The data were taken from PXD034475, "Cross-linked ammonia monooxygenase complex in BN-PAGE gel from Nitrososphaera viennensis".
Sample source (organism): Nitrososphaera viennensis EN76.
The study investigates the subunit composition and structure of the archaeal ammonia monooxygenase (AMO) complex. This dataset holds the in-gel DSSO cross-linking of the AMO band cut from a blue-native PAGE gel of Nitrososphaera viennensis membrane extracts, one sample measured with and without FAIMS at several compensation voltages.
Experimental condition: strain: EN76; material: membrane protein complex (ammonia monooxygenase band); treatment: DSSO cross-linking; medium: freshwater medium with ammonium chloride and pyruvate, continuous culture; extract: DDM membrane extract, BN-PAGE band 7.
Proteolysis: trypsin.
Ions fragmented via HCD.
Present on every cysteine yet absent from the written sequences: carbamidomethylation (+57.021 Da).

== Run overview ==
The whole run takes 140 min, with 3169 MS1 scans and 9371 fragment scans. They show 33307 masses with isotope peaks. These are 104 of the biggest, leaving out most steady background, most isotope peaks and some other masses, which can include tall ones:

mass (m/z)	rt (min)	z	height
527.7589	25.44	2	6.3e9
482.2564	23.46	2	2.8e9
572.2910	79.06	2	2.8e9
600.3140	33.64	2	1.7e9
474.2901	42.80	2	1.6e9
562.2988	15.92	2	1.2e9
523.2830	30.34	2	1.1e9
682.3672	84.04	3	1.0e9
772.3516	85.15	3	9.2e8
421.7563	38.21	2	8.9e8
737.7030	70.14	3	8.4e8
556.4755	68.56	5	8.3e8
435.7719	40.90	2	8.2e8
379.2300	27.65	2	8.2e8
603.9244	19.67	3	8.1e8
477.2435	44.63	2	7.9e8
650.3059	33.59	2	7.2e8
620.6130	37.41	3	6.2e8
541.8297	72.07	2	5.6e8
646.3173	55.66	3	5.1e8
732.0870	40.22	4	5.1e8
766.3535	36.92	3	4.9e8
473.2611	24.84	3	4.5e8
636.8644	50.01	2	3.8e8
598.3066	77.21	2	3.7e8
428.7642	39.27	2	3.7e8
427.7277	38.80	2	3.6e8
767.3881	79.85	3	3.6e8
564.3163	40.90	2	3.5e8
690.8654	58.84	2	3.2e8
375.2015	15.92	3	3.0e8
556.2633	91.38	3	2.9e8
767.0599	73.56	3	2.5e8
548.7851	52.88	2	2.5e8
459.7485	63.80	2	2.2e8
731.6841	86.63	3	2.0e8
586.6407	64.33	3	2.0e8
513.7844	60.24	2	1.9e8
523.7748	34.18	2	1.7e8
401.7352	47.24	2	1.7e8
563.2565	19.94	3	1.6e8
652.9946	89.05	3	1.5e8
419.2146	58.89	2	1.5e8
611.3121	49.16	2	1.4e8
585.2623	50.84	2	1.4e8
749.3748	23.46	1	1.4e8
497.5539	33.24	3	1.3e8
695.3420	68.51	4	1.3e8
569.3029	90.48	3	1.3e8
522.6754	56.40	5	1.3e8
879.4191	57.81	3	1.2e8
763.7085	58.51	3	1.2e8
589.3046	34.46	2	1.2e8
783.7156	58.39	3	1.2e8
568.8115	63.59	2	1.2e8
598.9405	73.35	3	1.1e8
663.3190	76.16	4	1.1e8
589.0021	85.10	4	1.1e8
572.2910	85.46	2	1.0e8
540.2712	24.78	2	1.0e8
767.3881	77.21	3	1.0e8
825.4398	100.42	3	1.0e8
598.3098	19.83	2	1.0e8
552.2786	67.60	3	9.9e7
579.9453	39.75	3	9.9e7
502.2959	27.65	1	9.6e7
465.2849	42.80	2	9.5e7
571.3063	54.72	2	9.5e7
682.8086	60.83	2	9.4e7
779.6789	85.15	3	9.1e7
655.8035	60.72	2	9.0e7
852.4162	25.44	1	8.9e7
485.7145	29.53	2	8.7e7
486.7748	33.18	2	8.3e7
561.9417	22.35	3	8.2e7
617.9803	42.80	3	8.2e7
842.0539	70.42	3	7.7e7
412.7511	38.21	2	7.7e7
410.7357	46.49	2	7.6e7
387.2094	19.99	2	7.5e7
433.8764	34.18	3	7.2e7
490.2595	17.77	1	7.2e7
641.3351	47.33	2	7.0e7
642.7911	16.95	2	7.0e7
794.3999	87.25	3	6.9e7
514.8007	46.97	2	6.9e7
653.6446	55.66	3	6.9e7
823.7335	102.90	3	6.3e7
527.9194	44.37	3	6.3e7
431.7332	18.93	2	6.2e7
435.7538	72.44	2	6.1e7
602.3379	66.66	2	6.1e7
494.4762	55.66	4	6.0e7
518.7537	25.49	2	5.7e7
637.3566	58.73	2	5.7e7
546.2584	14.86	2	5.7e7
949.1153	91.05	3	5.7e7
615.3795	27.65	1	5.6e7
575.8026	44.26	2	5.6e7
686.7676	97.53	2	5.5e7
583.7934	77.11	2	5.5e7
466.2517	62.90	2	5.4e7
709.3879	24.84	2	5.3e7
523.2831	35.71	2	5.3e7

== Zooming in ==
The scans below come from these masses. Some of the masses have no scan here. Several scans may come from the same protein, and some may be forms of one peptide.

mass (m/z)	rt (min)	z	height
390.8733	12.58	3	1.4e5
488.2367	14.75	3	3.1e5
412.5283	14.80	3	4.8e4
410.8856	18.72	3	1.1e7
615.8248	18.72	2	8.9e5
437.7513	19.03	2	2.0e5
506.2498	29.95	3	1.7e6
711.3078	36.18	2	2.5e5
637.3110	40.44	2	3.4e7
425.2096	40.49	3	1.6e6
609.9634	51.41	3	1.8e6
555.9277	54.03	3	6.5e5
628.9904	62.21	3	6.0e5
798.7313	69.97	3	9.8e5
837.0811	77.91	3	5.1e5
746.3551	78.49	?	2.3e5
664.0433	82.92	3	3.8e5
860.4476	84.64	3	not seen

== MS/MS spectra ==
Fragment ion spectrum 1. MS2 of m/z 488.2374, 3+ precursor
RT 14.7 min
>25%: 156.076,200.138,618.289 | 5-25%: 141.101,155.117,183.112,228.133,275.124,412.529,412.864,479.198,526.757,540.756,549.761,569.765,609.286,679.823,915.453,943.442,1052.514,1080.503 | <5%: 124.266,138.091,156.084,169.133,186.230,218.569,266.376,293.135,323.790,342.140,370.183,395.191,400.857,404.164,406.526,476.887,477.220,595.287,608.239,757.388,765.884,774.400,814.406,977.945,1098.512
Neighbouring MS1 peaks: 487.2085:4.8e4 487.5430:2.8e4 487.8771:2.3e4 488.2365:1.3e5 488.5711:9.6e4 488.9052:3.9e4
Annotated peaks:
mz,ion
156.076,y1 +H
293.135,y2 +H
479.198,y4 +GE
608.239,y5 +E
569.765,y10(2+)
618.289,y11(2+) +P
412.529,y11(3+)
228.133,b2 +NL
275.124,y2-H2O
404.164,y3-H2O
609.286,y11-H2O(2+)
200.138,a2
412.864,y11(3+) isotope
Interpretation: NLPVRSSTEGEHH
Match confidence: almost certain
Competing matches: none close
Protein: Putative heme/copper-type cytochrome/quinol oxidase, subunit (NVIE_027520, A0A060HKI7)

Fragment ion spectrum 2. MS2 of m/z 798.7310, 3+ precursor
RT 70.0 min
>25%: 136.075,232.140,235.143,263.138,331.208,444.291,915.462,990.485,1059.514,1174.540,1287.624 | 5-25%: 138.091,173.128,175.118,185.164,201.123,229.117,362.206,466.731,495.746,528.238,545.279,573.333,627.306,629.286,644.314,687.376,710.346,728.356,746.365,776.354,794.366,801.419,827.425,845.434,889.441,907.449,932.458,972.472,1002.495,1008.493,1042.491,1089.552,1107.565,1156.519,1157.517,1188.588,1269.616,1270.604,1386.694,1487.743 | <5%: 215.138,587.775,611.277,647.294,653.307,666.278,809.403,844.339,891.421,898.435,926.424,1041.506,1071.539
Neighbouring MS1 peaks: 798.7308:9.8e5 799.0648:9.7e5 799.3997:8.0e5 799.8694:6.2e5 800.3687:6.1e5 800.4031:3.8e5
Annotated peaks:
mz,ion
175.118,y1 +R
232.140,y2 +G
331.208,y3 +V
444.291,y4 +I
573.333,y5 +E
687.376,y6 +N
801.419,y7 +N
915.462,y8 +N
1002.495,y9 +S
1059.514,y10 +G
1174.540,y11 +D
587.775,y11(2+)
1287.624,y12 +I
644.314,y12(2+)
1386.694,y13 +V
1487.743,y14 +T
263.138,b2 +VY
362.206,b3 +V
794.366,b9
907.449,b10 +L
1008.493,b11 +T
1107.565,b12 +V
898.435,y8-NH3
1041.506,y10-H2O
1042.491,y10-NH3
1157.517,y11-NH3
1269.616,y12-H2O
1270.604,y12-NH3
776.354,b9-H2O
889.441,b10-H2O
990.485,b11-H2O
1089.552,b12-H2O
235.143,a2
173.128,internal SL-CO
201.123,internal SL
215.138,internal LT
229.117,internal ID
136.075,immonium Y
Interpretation: VYVGSGSGSLTVIDGSNNNEIVGR
Match confidence: almost certain
Competing matches: none close
Protein: YncE family protein (NVIE_005990, A0A060HGV4)

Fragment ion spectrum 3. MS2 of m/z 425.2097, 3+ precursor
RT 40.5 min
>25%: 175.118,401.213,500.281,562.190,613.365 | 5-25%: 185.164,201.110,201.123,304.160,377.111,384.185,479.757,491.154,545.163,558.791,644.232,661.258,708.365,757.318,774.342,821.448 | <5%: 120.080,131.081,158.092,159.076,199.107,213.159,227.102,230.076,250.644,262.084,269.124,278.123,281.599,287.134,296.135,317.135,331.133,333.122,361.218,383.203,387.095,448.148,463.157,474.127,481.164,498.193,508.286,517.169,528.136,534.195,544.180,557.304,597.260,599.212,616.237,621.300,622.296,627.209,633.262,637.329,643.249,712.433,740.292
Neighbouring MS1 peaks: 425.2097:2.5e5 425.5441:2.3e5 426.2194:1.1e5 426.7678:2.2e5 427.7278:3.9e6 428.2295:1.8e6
Annotated peaks:
mz,ion
175.118,y1 +R
304.160,y2 +E
401.213,y3 +P
201.110,y3(2+)
500.281,y4 +V
250.644,y4(2+)
613.365,y5 +L
712.433,y6 +V
230.076,b2 +ND
377.111,b3 +M(ox)
491.154,b4 +N
562.190,b5 +A
661.258,b6 +V
774.342,b7 +L
158.092,y1-NH3
287.134,y2-NH3
383.203,y3-H2O
384.185,y3-NH3
474.127,b4-NH3
498.193,b5-CH4SO
544.180,b5-H2O
545.163,b5-NH3
597.260,b6-CH4SO
643.249,b6-H2O
644.232,b6-NH3
757.318,b7-NH3
463.157,a4
534.195,a5
633.262,a6
185.164,internal VL-CO
199.107,internal PE-CO
213.159,internal VL
227.102,internal PE
262.084,internal M(ox)N
333.122,internal M(ox)NA
448.148,internal DM(ox)NA
Interpretation: NDM(ox)NAVLVPER
Match confidence: almost certain
Competing matches: none close
Protein: Uncharacterized protein (NVIE_001500, A0A060HFG1)

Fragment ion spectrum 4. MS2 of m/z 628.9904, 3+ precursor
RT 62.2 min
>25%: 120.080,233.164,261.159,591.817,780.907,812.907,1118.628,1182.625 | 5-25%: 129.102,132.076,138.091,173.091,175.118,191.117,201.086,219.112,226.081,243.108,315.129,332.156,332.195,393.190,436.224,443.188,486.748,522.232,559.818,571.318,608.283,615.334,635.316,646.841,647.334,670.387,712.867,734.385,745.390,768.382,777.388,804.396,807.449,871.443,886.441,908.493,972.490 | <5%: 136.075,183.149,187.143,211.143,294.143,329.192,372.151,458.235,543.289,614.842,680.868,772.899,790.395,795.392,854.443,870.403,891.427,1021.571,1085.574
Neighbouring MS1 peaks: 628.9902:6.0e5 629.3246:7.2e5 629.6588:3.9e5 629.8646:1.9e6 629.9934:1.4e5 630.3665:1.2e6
Annotated peaks:
mz,ion
175.118,y1 +R
393.190,y3 +AM(ox)
522.232,y4 +E
635.316,y5 +I
734.385,y6 +V
871.443,y7 +H
436.224,y7(2+)
972.490,y8 +T
486.748,y8(2+)
1085.574,y9 +L
543.289,y9(2+)
1182.625,y10 +P
591.817,y10(2+)
712.867,y12(2+) +NQ
777.388,y13(2+) +E
812.907,y14(2+) +A
886.441,y15(2+) +F
261.159,b2 +LF
332.195,b3 +A
329.192,y3-CH4SO
458.235,y4-CH4SO
571.318,y5-CH4SO
670.387,y6-CH4SO
807.449,y7-CH4SO
908.493,y8-CH4SO
1021.571,y9-CH4SO
1118.628,y10-CH4SO
559.818,y10-CH4SO(2+)
646.841,y11-H2O(2+)
647.334,y11-NH3(2+)
680.868,y12-CH4SO(2+)
745.390,y13-CH4SO(2+)
768.382,y13-H2O(2+)
780.907,y14-CH4SO(2+)
804.396,y14-NH3(2+)
854.443,y15-CH4SO(2+)
233.164,a2
173.091,internal AE-CO
183.149,internal PL-CO
191.117,internal FA-CO
201.086,internal AE
211.143,internal PL
219.112,internal FA
243.108,internal NQ
315.129,internal AEN
372.151,internal ENQ
443.188,internal AENQ
120.080,immonium F
Interpretation: LFAENQPLTHVIEAM(ox)R
Match confidence: almost certain
Competing matches: none close
Protein: ABC superfamily ATP binding cassette transporter membrane protein, Drug Exporter-1 (DrugE1) Family (NVIE_007140, A0A060HHB0)

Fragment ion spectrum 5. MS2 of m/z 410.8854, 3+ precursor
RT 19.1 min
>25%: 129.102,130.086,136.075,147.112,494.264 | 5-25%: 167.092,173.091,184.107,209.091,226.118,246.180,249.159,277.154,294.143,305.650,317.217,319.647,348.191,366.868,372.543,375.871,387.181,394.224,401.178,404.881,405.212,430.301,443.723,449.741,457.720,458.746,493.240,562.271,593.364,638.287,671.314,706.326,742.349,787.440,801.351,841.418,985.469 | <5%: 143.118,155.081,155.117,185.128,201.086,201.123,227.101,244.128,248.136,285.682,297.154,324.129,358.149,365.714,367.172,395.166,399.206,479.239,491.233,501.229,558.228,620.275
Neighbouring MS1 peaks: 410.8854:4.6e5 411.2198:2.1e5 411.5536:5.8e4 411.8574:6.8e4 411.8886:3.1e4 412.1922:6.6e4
Annotated peaks:
mz,ion
147.112,y1 +K
246.180,y2 +V
317.217,y3 +A
430.301,y4 +I
593.364,y5 +Y
365.714,y6(2+) +H
787.440,y7 +G
394.224,y7(2+)
458.746,y8(2+) +E
494.264,y9(2+) +A
372.543,y10(3+) +K
244.128,b2 +DK
501.229,b5 +AEG
638.287,b6 +H
319.647,b6(2+)
801.351,b7 +Y
401.178,b7(2+)
457.720,b8(2+) +I
985.469,b9 +A
493.240,b9(2+)
129.102,y1-H2O
130.086,y1-NH3
449.741,y8-H2O(2+)
226.118,b2-H2O
227.101,b2-NH3
297.154,b3-H2O
620.275,b6-H2O
404.881,prec-H2O(3+)
405.212,prec-NH3(3+)
173.091,internal AE-CO
185.128,internal IA
201.086,internal AE
249.159,internal YI-CO
277.154,internal YI
324.129,internal EGH
348.191,internal YIA
358.149,internal GHY
395.166,internal AEGH
136.075,immonium Y
Interpretation: DKAEGHYIAVK
Match confidence: almost certain
Competing matches: none close
Protein: Uncharacterized protein (NVIE_001500, A0A060HFG1)

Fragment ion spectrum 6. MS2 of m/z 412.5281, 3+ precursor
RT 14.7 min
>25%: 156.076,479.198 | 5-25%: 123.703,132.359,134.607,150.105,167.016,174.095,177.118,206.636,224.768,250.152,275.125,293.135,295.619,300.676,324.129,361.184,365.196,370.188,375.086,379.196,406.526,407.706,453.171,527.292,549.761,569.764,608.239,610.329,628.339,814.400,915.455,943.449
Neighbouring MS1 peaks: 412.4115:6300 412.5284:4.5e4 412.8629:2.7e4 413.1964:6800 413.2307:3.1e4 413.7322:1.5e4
Against scan 1, this peptide measures about 227.13 Da lighter. Shared peaks include scan 1's y1, y2, y4, y5 and y10(2+).
Annotated peaks:
mz,ion
156.076,y1 +H
293.135,y2 +H
479.198,y4 +GE
608.239,y5 +E
569.764,y10(2+)
177.118,b3(2+) +PVR
527.292,b5 +SS
628.339,b6 +T
379.196,b7(2+) +E
814.400,b8 +G
407.706,b8(2+)
943.449,b9 +E
275.125,y2-H2O
295.619,y5-H2O(2+)
610.329,b6-H2O
370.188,b7-H2O(2+)
915.455,a9
406.526,prec-H2O(3+)
324.129,internal GEH
453.171,internal EGEH
Interpretation: PVRSSTEGEHH
Match confidence: almost certain
Competing matches: none close
Protein: Putative heme/copper-type cytochrome/quinol oxidase, subunit (NVIE_027520, A0A060HKI7)

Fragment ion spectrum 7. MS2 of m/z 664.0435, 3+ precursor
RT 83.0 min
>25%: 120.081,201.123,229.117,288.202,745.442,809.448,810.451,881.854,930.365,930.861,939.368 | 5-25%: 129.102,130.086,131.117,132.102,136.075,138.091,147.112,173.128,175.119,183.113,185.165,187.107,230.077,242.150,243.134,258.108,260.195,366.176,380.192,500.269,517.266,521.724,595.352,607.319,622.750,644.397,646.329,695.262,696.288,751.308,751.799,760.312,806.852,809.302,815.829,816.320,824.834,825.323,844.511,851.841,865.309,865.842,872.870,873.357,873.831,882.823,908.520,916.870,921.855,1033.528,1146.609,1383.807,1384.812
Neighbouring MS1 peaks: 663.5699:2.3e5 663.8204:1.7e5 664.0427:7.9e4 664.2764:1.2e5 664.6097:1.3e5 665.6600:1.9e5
Annotated peaks:
mz,ion
147.112,y1 +K
644.397,y6
745.442,y7 +T
844.511,y8 +V
1383.807,y13
242.150,b2 +LQ
607.319,b5 +VEH
1033.528,b9
517.266,b9(2+)
1146.609,b10 +L
129.102,y1-H2O
130.086,y1-NH3
1384.812,y13 isotope
Interpretation: LQVEHPVTELVTGLDLVK
Match confidence: highly likely
Competing matches: none close
Protein: Acetyl-CoA/propionyl-CoA carboxylase, biotin carboxylation subunit (accC, A0A060HJZ9)

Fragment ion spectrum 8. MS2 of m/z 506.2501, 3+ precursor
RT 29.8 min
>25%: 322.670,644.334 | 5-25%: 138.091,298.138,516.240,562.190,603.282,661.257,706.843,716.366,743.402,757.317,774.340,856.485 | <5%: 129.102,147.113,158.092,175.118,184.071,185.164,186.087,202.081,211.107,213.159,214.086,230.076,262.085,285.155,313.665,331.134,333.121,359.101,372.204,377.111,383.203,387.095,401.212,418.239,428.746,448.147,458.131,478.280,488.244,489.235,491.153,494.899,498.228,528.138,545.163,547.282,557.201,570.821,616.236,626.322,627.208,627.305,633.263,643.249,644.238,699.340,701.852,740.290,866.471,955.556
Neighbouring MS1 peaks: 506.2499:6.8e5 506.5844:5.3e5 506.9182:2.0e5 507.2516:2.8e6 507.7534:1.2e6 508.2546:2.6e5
Compared with scan 3, the neutral mass is about 243.12 Da heavier. Recurring here: that scan's b2, b3, b4, b5, b6 and b7. Shifted by that mass, divided by the ion's charge: that scan's y1 to 418.239 (y3 here), y2 to 547.282 (y4 here), y3 to 644.334 (y5 here), y3(2+) to 322.670 (y5(2+) here), y4 to 743.402 (y6 here).
Annotated peaks:
mz,ion
147.113,y1 +K
418.239,y3 +RD
547.282,y4 +E
644.334,y5 +P
322.670,y5(2+)
743.402,y6 +V
372.204,y6(2+)
856.485,y7 +L
428.746,y7(2+)
955.556,y8 +V
478.280,y8(2+)
570.821,y10(2+) +NA
701.852,y12(2+) +DM(ox)
230.076,b2 +ND
377.111,b3 +M(ox)
491.153,b4 +N
562.190,b5 +A
661.257,b6 +V
774.340,b7 +L
129.102,y1-H2O
401.212,y3-NH3
626.322,y5-H2O
627.305,y5-NH3
313.665,y5-H2O(2+)
359.101,b3-H2O
545.163,b5-NH3
643.249,b6-H2O
644.238,b6-NH3
757.317,b7-NH3
202.081,a2
633.263,a6
158.092,internal NA-CO
185.164,internal VL-CO
186.087,internal NA
213.159,internal VL
262.085,internal M(ox)N
285.155,internal NAV
333.121,internal M(ox)NA
383.203,internal PER
448.147,internal DM(ox)NA
498.228,internal PERD
Interpretation: NDM(ox)NAVLVPERDK
Match confidence: almost certain
Competing matches: none close
Protein: Uncharacterized protein (NVIE_001500, A0A060HFG1)

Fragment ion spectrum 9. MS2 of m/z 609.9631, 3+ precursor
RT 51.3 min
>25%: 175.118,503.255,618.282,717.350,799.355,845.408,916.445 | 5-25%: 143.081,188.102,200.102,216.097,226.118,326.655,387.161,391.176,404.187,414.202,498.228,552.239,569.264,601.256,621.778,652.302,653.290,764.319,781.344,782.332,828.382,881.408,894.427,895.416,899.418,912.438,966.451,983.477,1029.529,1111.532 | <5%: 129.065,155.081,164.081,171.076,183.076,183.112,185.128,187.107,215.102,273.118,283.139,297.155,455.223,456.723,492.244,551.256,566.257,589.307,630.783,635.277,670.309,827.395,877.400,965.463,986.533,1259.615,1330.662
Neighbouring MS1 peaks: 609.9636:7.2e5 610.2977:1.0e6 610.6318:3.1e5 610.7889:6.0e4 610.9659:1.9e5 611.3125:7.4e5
Annotated peaks:
mz,ion
175.118,y1 +R
404.187,y3 +ND
503.255,y4 +V
618.282,y5 +D
717.350,y6 +V
845.408,y7 +Q
916.445,y8 +A
1029.529,y9 +I
1259.615,y11 +TE
1330.662,y12 +A
216.097,b2 +NT
273.118,b3 +G
498.228,b5 +PQ
569.264,b6 +A
670.309,b7 +T
799.355,b8 +E
912.438,b9 +I
983.477,b10 +A
1111.532,b11 +Q
387.161,y3-NH3
601.256,y5-NH3
827.395,y7-H2O
828.382,y7-NH3
414.202,y7-H2O(2+)
899.418,y8-NH3
551.256,b6-H2O
552.239,b6-NH3
652.302,b7-H2O
653.290,b7-NH3
781.344,b8-H2O
782.332,b8-NH3
894.427,b9-H2O
895.416,b9-NH3
965.463,b10-H2O
966.451,b10-NH3
188.102,a2
155.081,internal GP
185.128,internal IA
187.107,internal VD-CO
200.102,internal QA
215.102,internal VD
226.118,internal PQ
283.139,internal GPQ
297.155,internal PQA
Interpretation: NTGPQATEIAQVDVNDR
Match confidence: almost certain
Competing matches: none close
Protein: Putative Zinc/iron permease (NVIE_000590, A0A060HM32)

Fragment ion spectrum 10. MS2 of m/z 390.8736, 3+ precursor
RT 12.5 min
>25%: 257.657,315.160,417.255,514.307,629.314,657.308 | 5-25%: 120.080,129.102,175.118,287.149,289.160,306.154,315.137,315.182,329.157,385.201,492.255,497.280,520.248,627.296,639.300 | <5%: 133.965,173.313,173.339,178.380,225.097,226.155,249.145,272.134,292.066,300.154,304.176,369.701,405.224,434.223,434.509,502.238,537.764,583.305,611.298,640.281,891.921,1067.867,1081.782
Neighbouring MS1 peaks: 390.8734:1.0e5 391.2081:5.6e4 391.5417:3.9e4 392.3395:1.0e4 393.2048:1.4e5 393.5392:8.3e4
Annotated peaks:
mz,ion
175.118,y1 +R
289.160,y2 +N
417.255,y3 +K
514.307,y4 +P
257.657,y4(2+)
369.701,y6(2+) +SH
434.223,y7(2+) +E
304.176,b2 +FR
520.248,b4 +ES
657.308,b5 +H
329.157,b5(2+)
272.134,y2-NH3
497.280,y4-NH3
249.145,y4-NH3(2+)
287.149,b2-NH3
502.238,b4-H2O
639.300,b5-H2O
640.281,b5-NH3
405.224,a3
492.255,a4
629.314,a5
385.201,prec-NH3(3+)
225.097,internal SH
226.155,internal PK
120.080,immonium F
Interpretation: FRESHPKNR
Match confidence: almost certain
Competing matches: none close
Protein: Putative heme/copper-type cytochrome/quinol oxidase, subunit (NVIE_027520, A0A060HKI7)

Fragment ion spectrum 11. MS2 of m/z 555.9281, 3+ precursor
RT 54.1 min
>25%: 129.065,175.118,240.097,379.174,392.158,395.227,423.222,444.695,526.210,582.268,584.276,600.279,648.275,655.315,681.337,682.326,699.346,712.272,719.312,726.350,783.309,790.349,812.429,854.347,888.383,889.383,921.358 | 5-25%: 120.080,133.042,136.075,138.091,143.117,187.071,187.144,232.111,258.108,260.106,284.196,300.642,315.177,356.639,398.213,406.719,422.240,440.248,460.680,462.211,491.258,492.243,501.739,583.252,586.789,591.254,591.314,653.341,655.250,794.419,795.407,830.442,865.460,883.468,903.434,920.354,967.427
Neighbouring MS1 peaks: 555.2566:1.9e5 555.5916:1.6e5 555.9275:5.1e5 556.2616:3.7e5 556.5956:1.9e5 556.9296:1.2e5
Annotated peaks:
mz,ion
175.118,y1 +R
379.174,y3 +GM(ox)
526.210,y4 +M(ox)
655.250,y5 +E
712.272,y6 +G
356.639,y6(2+)
783.309,y7 +A
392.158,y7(2+)
854.347,y8 +A
967.427,y9 +I
440.248,b4
600.279,b5 +C
699.346,b6 +V
812.429,b7 +I
883.468,b8 +A
315.177,y3-CH4SO
462.211,y4-CH4SO
591.254,y5-CH4SO
648.275,y6-CH4SO
719.312,y7-CH4SO
790.349,y8-CH4SO
903.434,y9-CH4SO
422.240,b4-H2O
423.222,b4-NH3
582.268,b5-H2O
583.252,b5-NH3
681.337,b6-H2O
682.326,b6-NH3
794.419,b7-H2O
795.407,b7-NH3
865.460,b8-H2O
129.065,internal AG
187.071,internal GE
232.111,internal CV-CO
240.097,internal AGE-H2O
258.108,internal AGE
260.106,internal CV
284.196,internal VIA
133.042,immonium C(cam)
Interpretation: QPTICVIAAGEM(ox)GM(ox)R
Match confidence: almost certain
Competing matches: none close
Protein: Large ribosomal subunit protein uL1 (rpl1p, A0A060HL59)

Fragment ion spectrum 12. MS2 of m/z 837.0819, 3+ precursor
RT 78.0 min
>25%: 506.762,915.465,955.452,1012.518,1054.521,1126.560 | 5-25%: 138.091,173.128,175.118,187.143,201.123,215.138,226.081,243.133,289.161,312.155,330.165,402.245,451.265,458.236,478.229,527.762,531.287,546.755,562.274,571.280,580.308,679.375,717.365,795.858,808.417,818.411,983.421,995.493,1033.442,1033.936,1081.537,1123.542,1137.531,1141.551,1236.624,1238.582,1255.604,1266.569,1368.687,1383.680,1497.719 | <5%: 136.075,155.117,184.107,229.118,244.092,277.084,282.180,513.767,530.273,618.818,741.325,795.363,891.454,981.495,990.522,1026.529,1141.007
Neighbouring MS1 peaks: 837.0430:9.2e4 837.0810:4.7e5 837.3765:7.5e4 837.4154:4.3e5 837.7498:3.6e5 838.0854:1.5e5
Annotated peaks:
mz,ion
175.118,y1 +R
289.161,y2 +N
402.245,y3 +I
531.287,y4 +E
717.365,y5 +W
818.411,y6 +T
915.465,y7 +P
458.236,y7(2+)
1012.518,y8 +P
506.762,y8(2+)
1126.560,y9 +N
1255.604,y10 +E
1368.687,y11 +L
215.138,b2 +TI
451.265,b4 +VH
580.308,b5 +E
679.375,b6 +V
808.417,b7 +E
955.452,b8 +M(ox)
478.229,b8(2+)
1054.521,b9 +V
527.762,b9(2+)
1141.551,b10 +S
571.280,b10(2+)
1383.680,b12 +LE
1497.719,b13 +N
995.493,y8-NH3
1238.582,y10-NH3
891.454,b8-CH4SO
990.522,b9-CH4SO
1123.542,b10-H2O
562.274,b10-H2O(2+)
1236.624,b11-H2O
618.818,b11-H2O(2+)
187.143,a2
1026.529,a9
173.128,internal SL-CO
201.123,internal SL
226.081,internal EN-H2O
229.118,internal EV
243.133,internal LE
244.092,internal EN
277.084,internal EM(ox)
312.155,internal SLE-H2O
330.165,internal SLE
Interpretation: TIVHEVEM(ox)VSLENPPTWEINR
Match confidence: almost certain
Competing matches: none close
Protein: Uncharacterized protein (NVIE_023940, A0A060HNA3)

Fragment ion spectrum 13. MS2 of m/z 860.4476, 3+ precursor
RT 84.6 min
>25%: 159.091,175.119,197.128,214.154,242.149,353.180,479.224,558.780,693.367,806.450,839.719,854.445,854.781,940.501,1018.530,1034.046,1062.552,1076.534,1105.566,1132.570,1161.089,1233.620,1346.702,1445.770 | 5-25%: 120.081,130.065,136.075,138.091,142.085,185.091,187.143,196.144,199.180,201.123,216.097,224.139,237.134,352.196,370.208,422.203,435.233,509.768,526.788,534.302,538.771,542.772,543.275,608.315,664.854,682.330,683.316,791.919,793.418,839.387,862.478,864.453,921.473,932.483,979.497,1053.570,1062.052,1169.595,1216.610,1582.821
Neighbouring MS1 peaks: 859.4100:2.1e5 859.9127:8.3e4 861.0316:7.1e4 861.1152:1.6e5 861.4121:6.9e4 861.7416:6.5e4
Annotated peaks:
mz,ion
175.119,y1 +R
693.367,y6
806.450,y7 +L
921.473,y8 +D
1018.530,y9 +P
509.768,y9(2+)
1132.570,y10 +N
1445.770,y13 +VIT
1582.821,y14 +H
791.919,y14(2+)
940.501,y17(2+) +PSL
1062.052,y19(2+) +GW
1105.566,y20(2+) +S
1169.595,y21(2+) +Q
242.149,b2 +QL
370.208,b3 +Q
1161.089,y21-NH3(2+)
224.139,b2-H2O
352.196,b3-H2O
353.180,b3-NH3
682.330,b6-H2O
683.316,b6-NH3
979.497,b9-H2O
558.780,b10-H2O(2+)
1216.610,b11-NH3
608.315,b11-H2O(2+)
664.854,b12-H2O(2+)
214.154,a2
854.445,prec-H2O(3+)
185.091,internal PS
201.123,internal SL
216.097,internal QS
237.134,internal HV
435.233,internal PSLH
534.302,internal PSLHV
136.075,immonium Y
159.091,immonium W
854.781,prec-H2O(3+) isotope
1062.552,y19(2+) isotope
Interpretation: QLQSGWPSLHVITNPDLGYNIAR
Match confidence: almost certain
Competing matches: none close
Protein: Glycosyltransferase 2-like domain-containing protein (NVIE_008700, A0A060HPF0)

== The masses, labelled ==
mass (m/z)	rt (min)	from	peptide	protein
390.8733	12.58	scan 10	FRESHPKNR	Putative heme/copper-type cytochrome/quinol oxidase, subunit (A0A060HKI7)
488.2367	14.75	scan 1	NLPVRSSTEGEHH	Putative heme/copper-type cytochrome/quinol oxidase, subunit (A0A060HKI7)
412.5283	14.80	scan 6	PVRSSTEGEHH	Putative heme/copper-type cytochrome/quinol oxidase, subunit (A0A060HKI7)
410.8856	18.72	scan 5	DKAEGHYIAVK	Uncharacterized protein (A0A060HFG1)
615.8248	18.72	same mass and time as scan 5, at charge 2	DKAEGHYIAVK	Uncharacterized protein (A0A060HFG1)
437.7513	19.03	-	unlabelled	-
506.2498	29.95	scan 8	NDM(ox)NAVLVPERDK	Uncharacterized protein (A0A060HFG1)
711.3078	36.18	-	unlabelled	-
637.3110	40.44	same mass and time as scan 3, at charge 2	NDM(ox)NAVLVPER	Uncharacterized protein (A0A060HFG1)
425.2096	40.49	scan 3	NDM(ox)NAVLVPER	Uncharacterized protein (A0A060HFG1)
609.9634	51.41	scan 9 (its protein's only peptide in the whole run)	NTGPQATEIAQVDVNDR	Putative Zinc/iron permease (A0A060HM32) (rests on one peptide)
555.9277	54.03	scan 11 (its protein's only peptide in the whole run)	QPTICVIAAGEM(ox)GM(ox)R	rpl1p (rests on one peptide)
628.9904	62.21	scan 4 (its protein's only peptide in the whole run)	LFAENQPLTHVIEAM(ox)R	ABC superfamily ATP binding cassette transporter membrane protein, Drug Exporter-1 (DrugE1) Family (A0A060HHB0) (rests on one peptide)
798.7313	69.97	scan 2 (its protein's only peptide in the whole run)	VYVGSGSGSLTVIDGSNNNEIVGR	YncE family protein (A0A060HGV4) (rests on one peptide)
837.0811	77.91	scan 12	TIVHEVEM(ox)VSLENPPTWEINR	Uncharacterized protein (A0A060HNA3)
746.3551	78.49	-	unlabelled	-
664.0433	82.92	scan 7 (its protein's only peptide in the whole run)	LQVEHPVTELVTGLDLVK	accC (rests on one peptide)
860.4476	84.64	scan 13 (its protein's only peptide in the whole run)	QLQSGWPSLHVITNPDLGYNIAR	Glycosyltransferase 2-like domain-containing protein (A0A060HPF0) (rests on one peptide)

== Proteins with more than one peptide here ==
- Scans 1, 6 and 10: 3 peptides of Putative heme/copper-type cytochrome/quinol oxidase, subunit (NVIE_027520, A0A060HKI7). These scans cover residues 68-89 of its 89 residues.
- Scans 3, 5 and 8: 3 peptides of Uncharacterized protein (NVIE_001500, A0A060HFG1). These scans cover residues 27-48 of its 353 residues.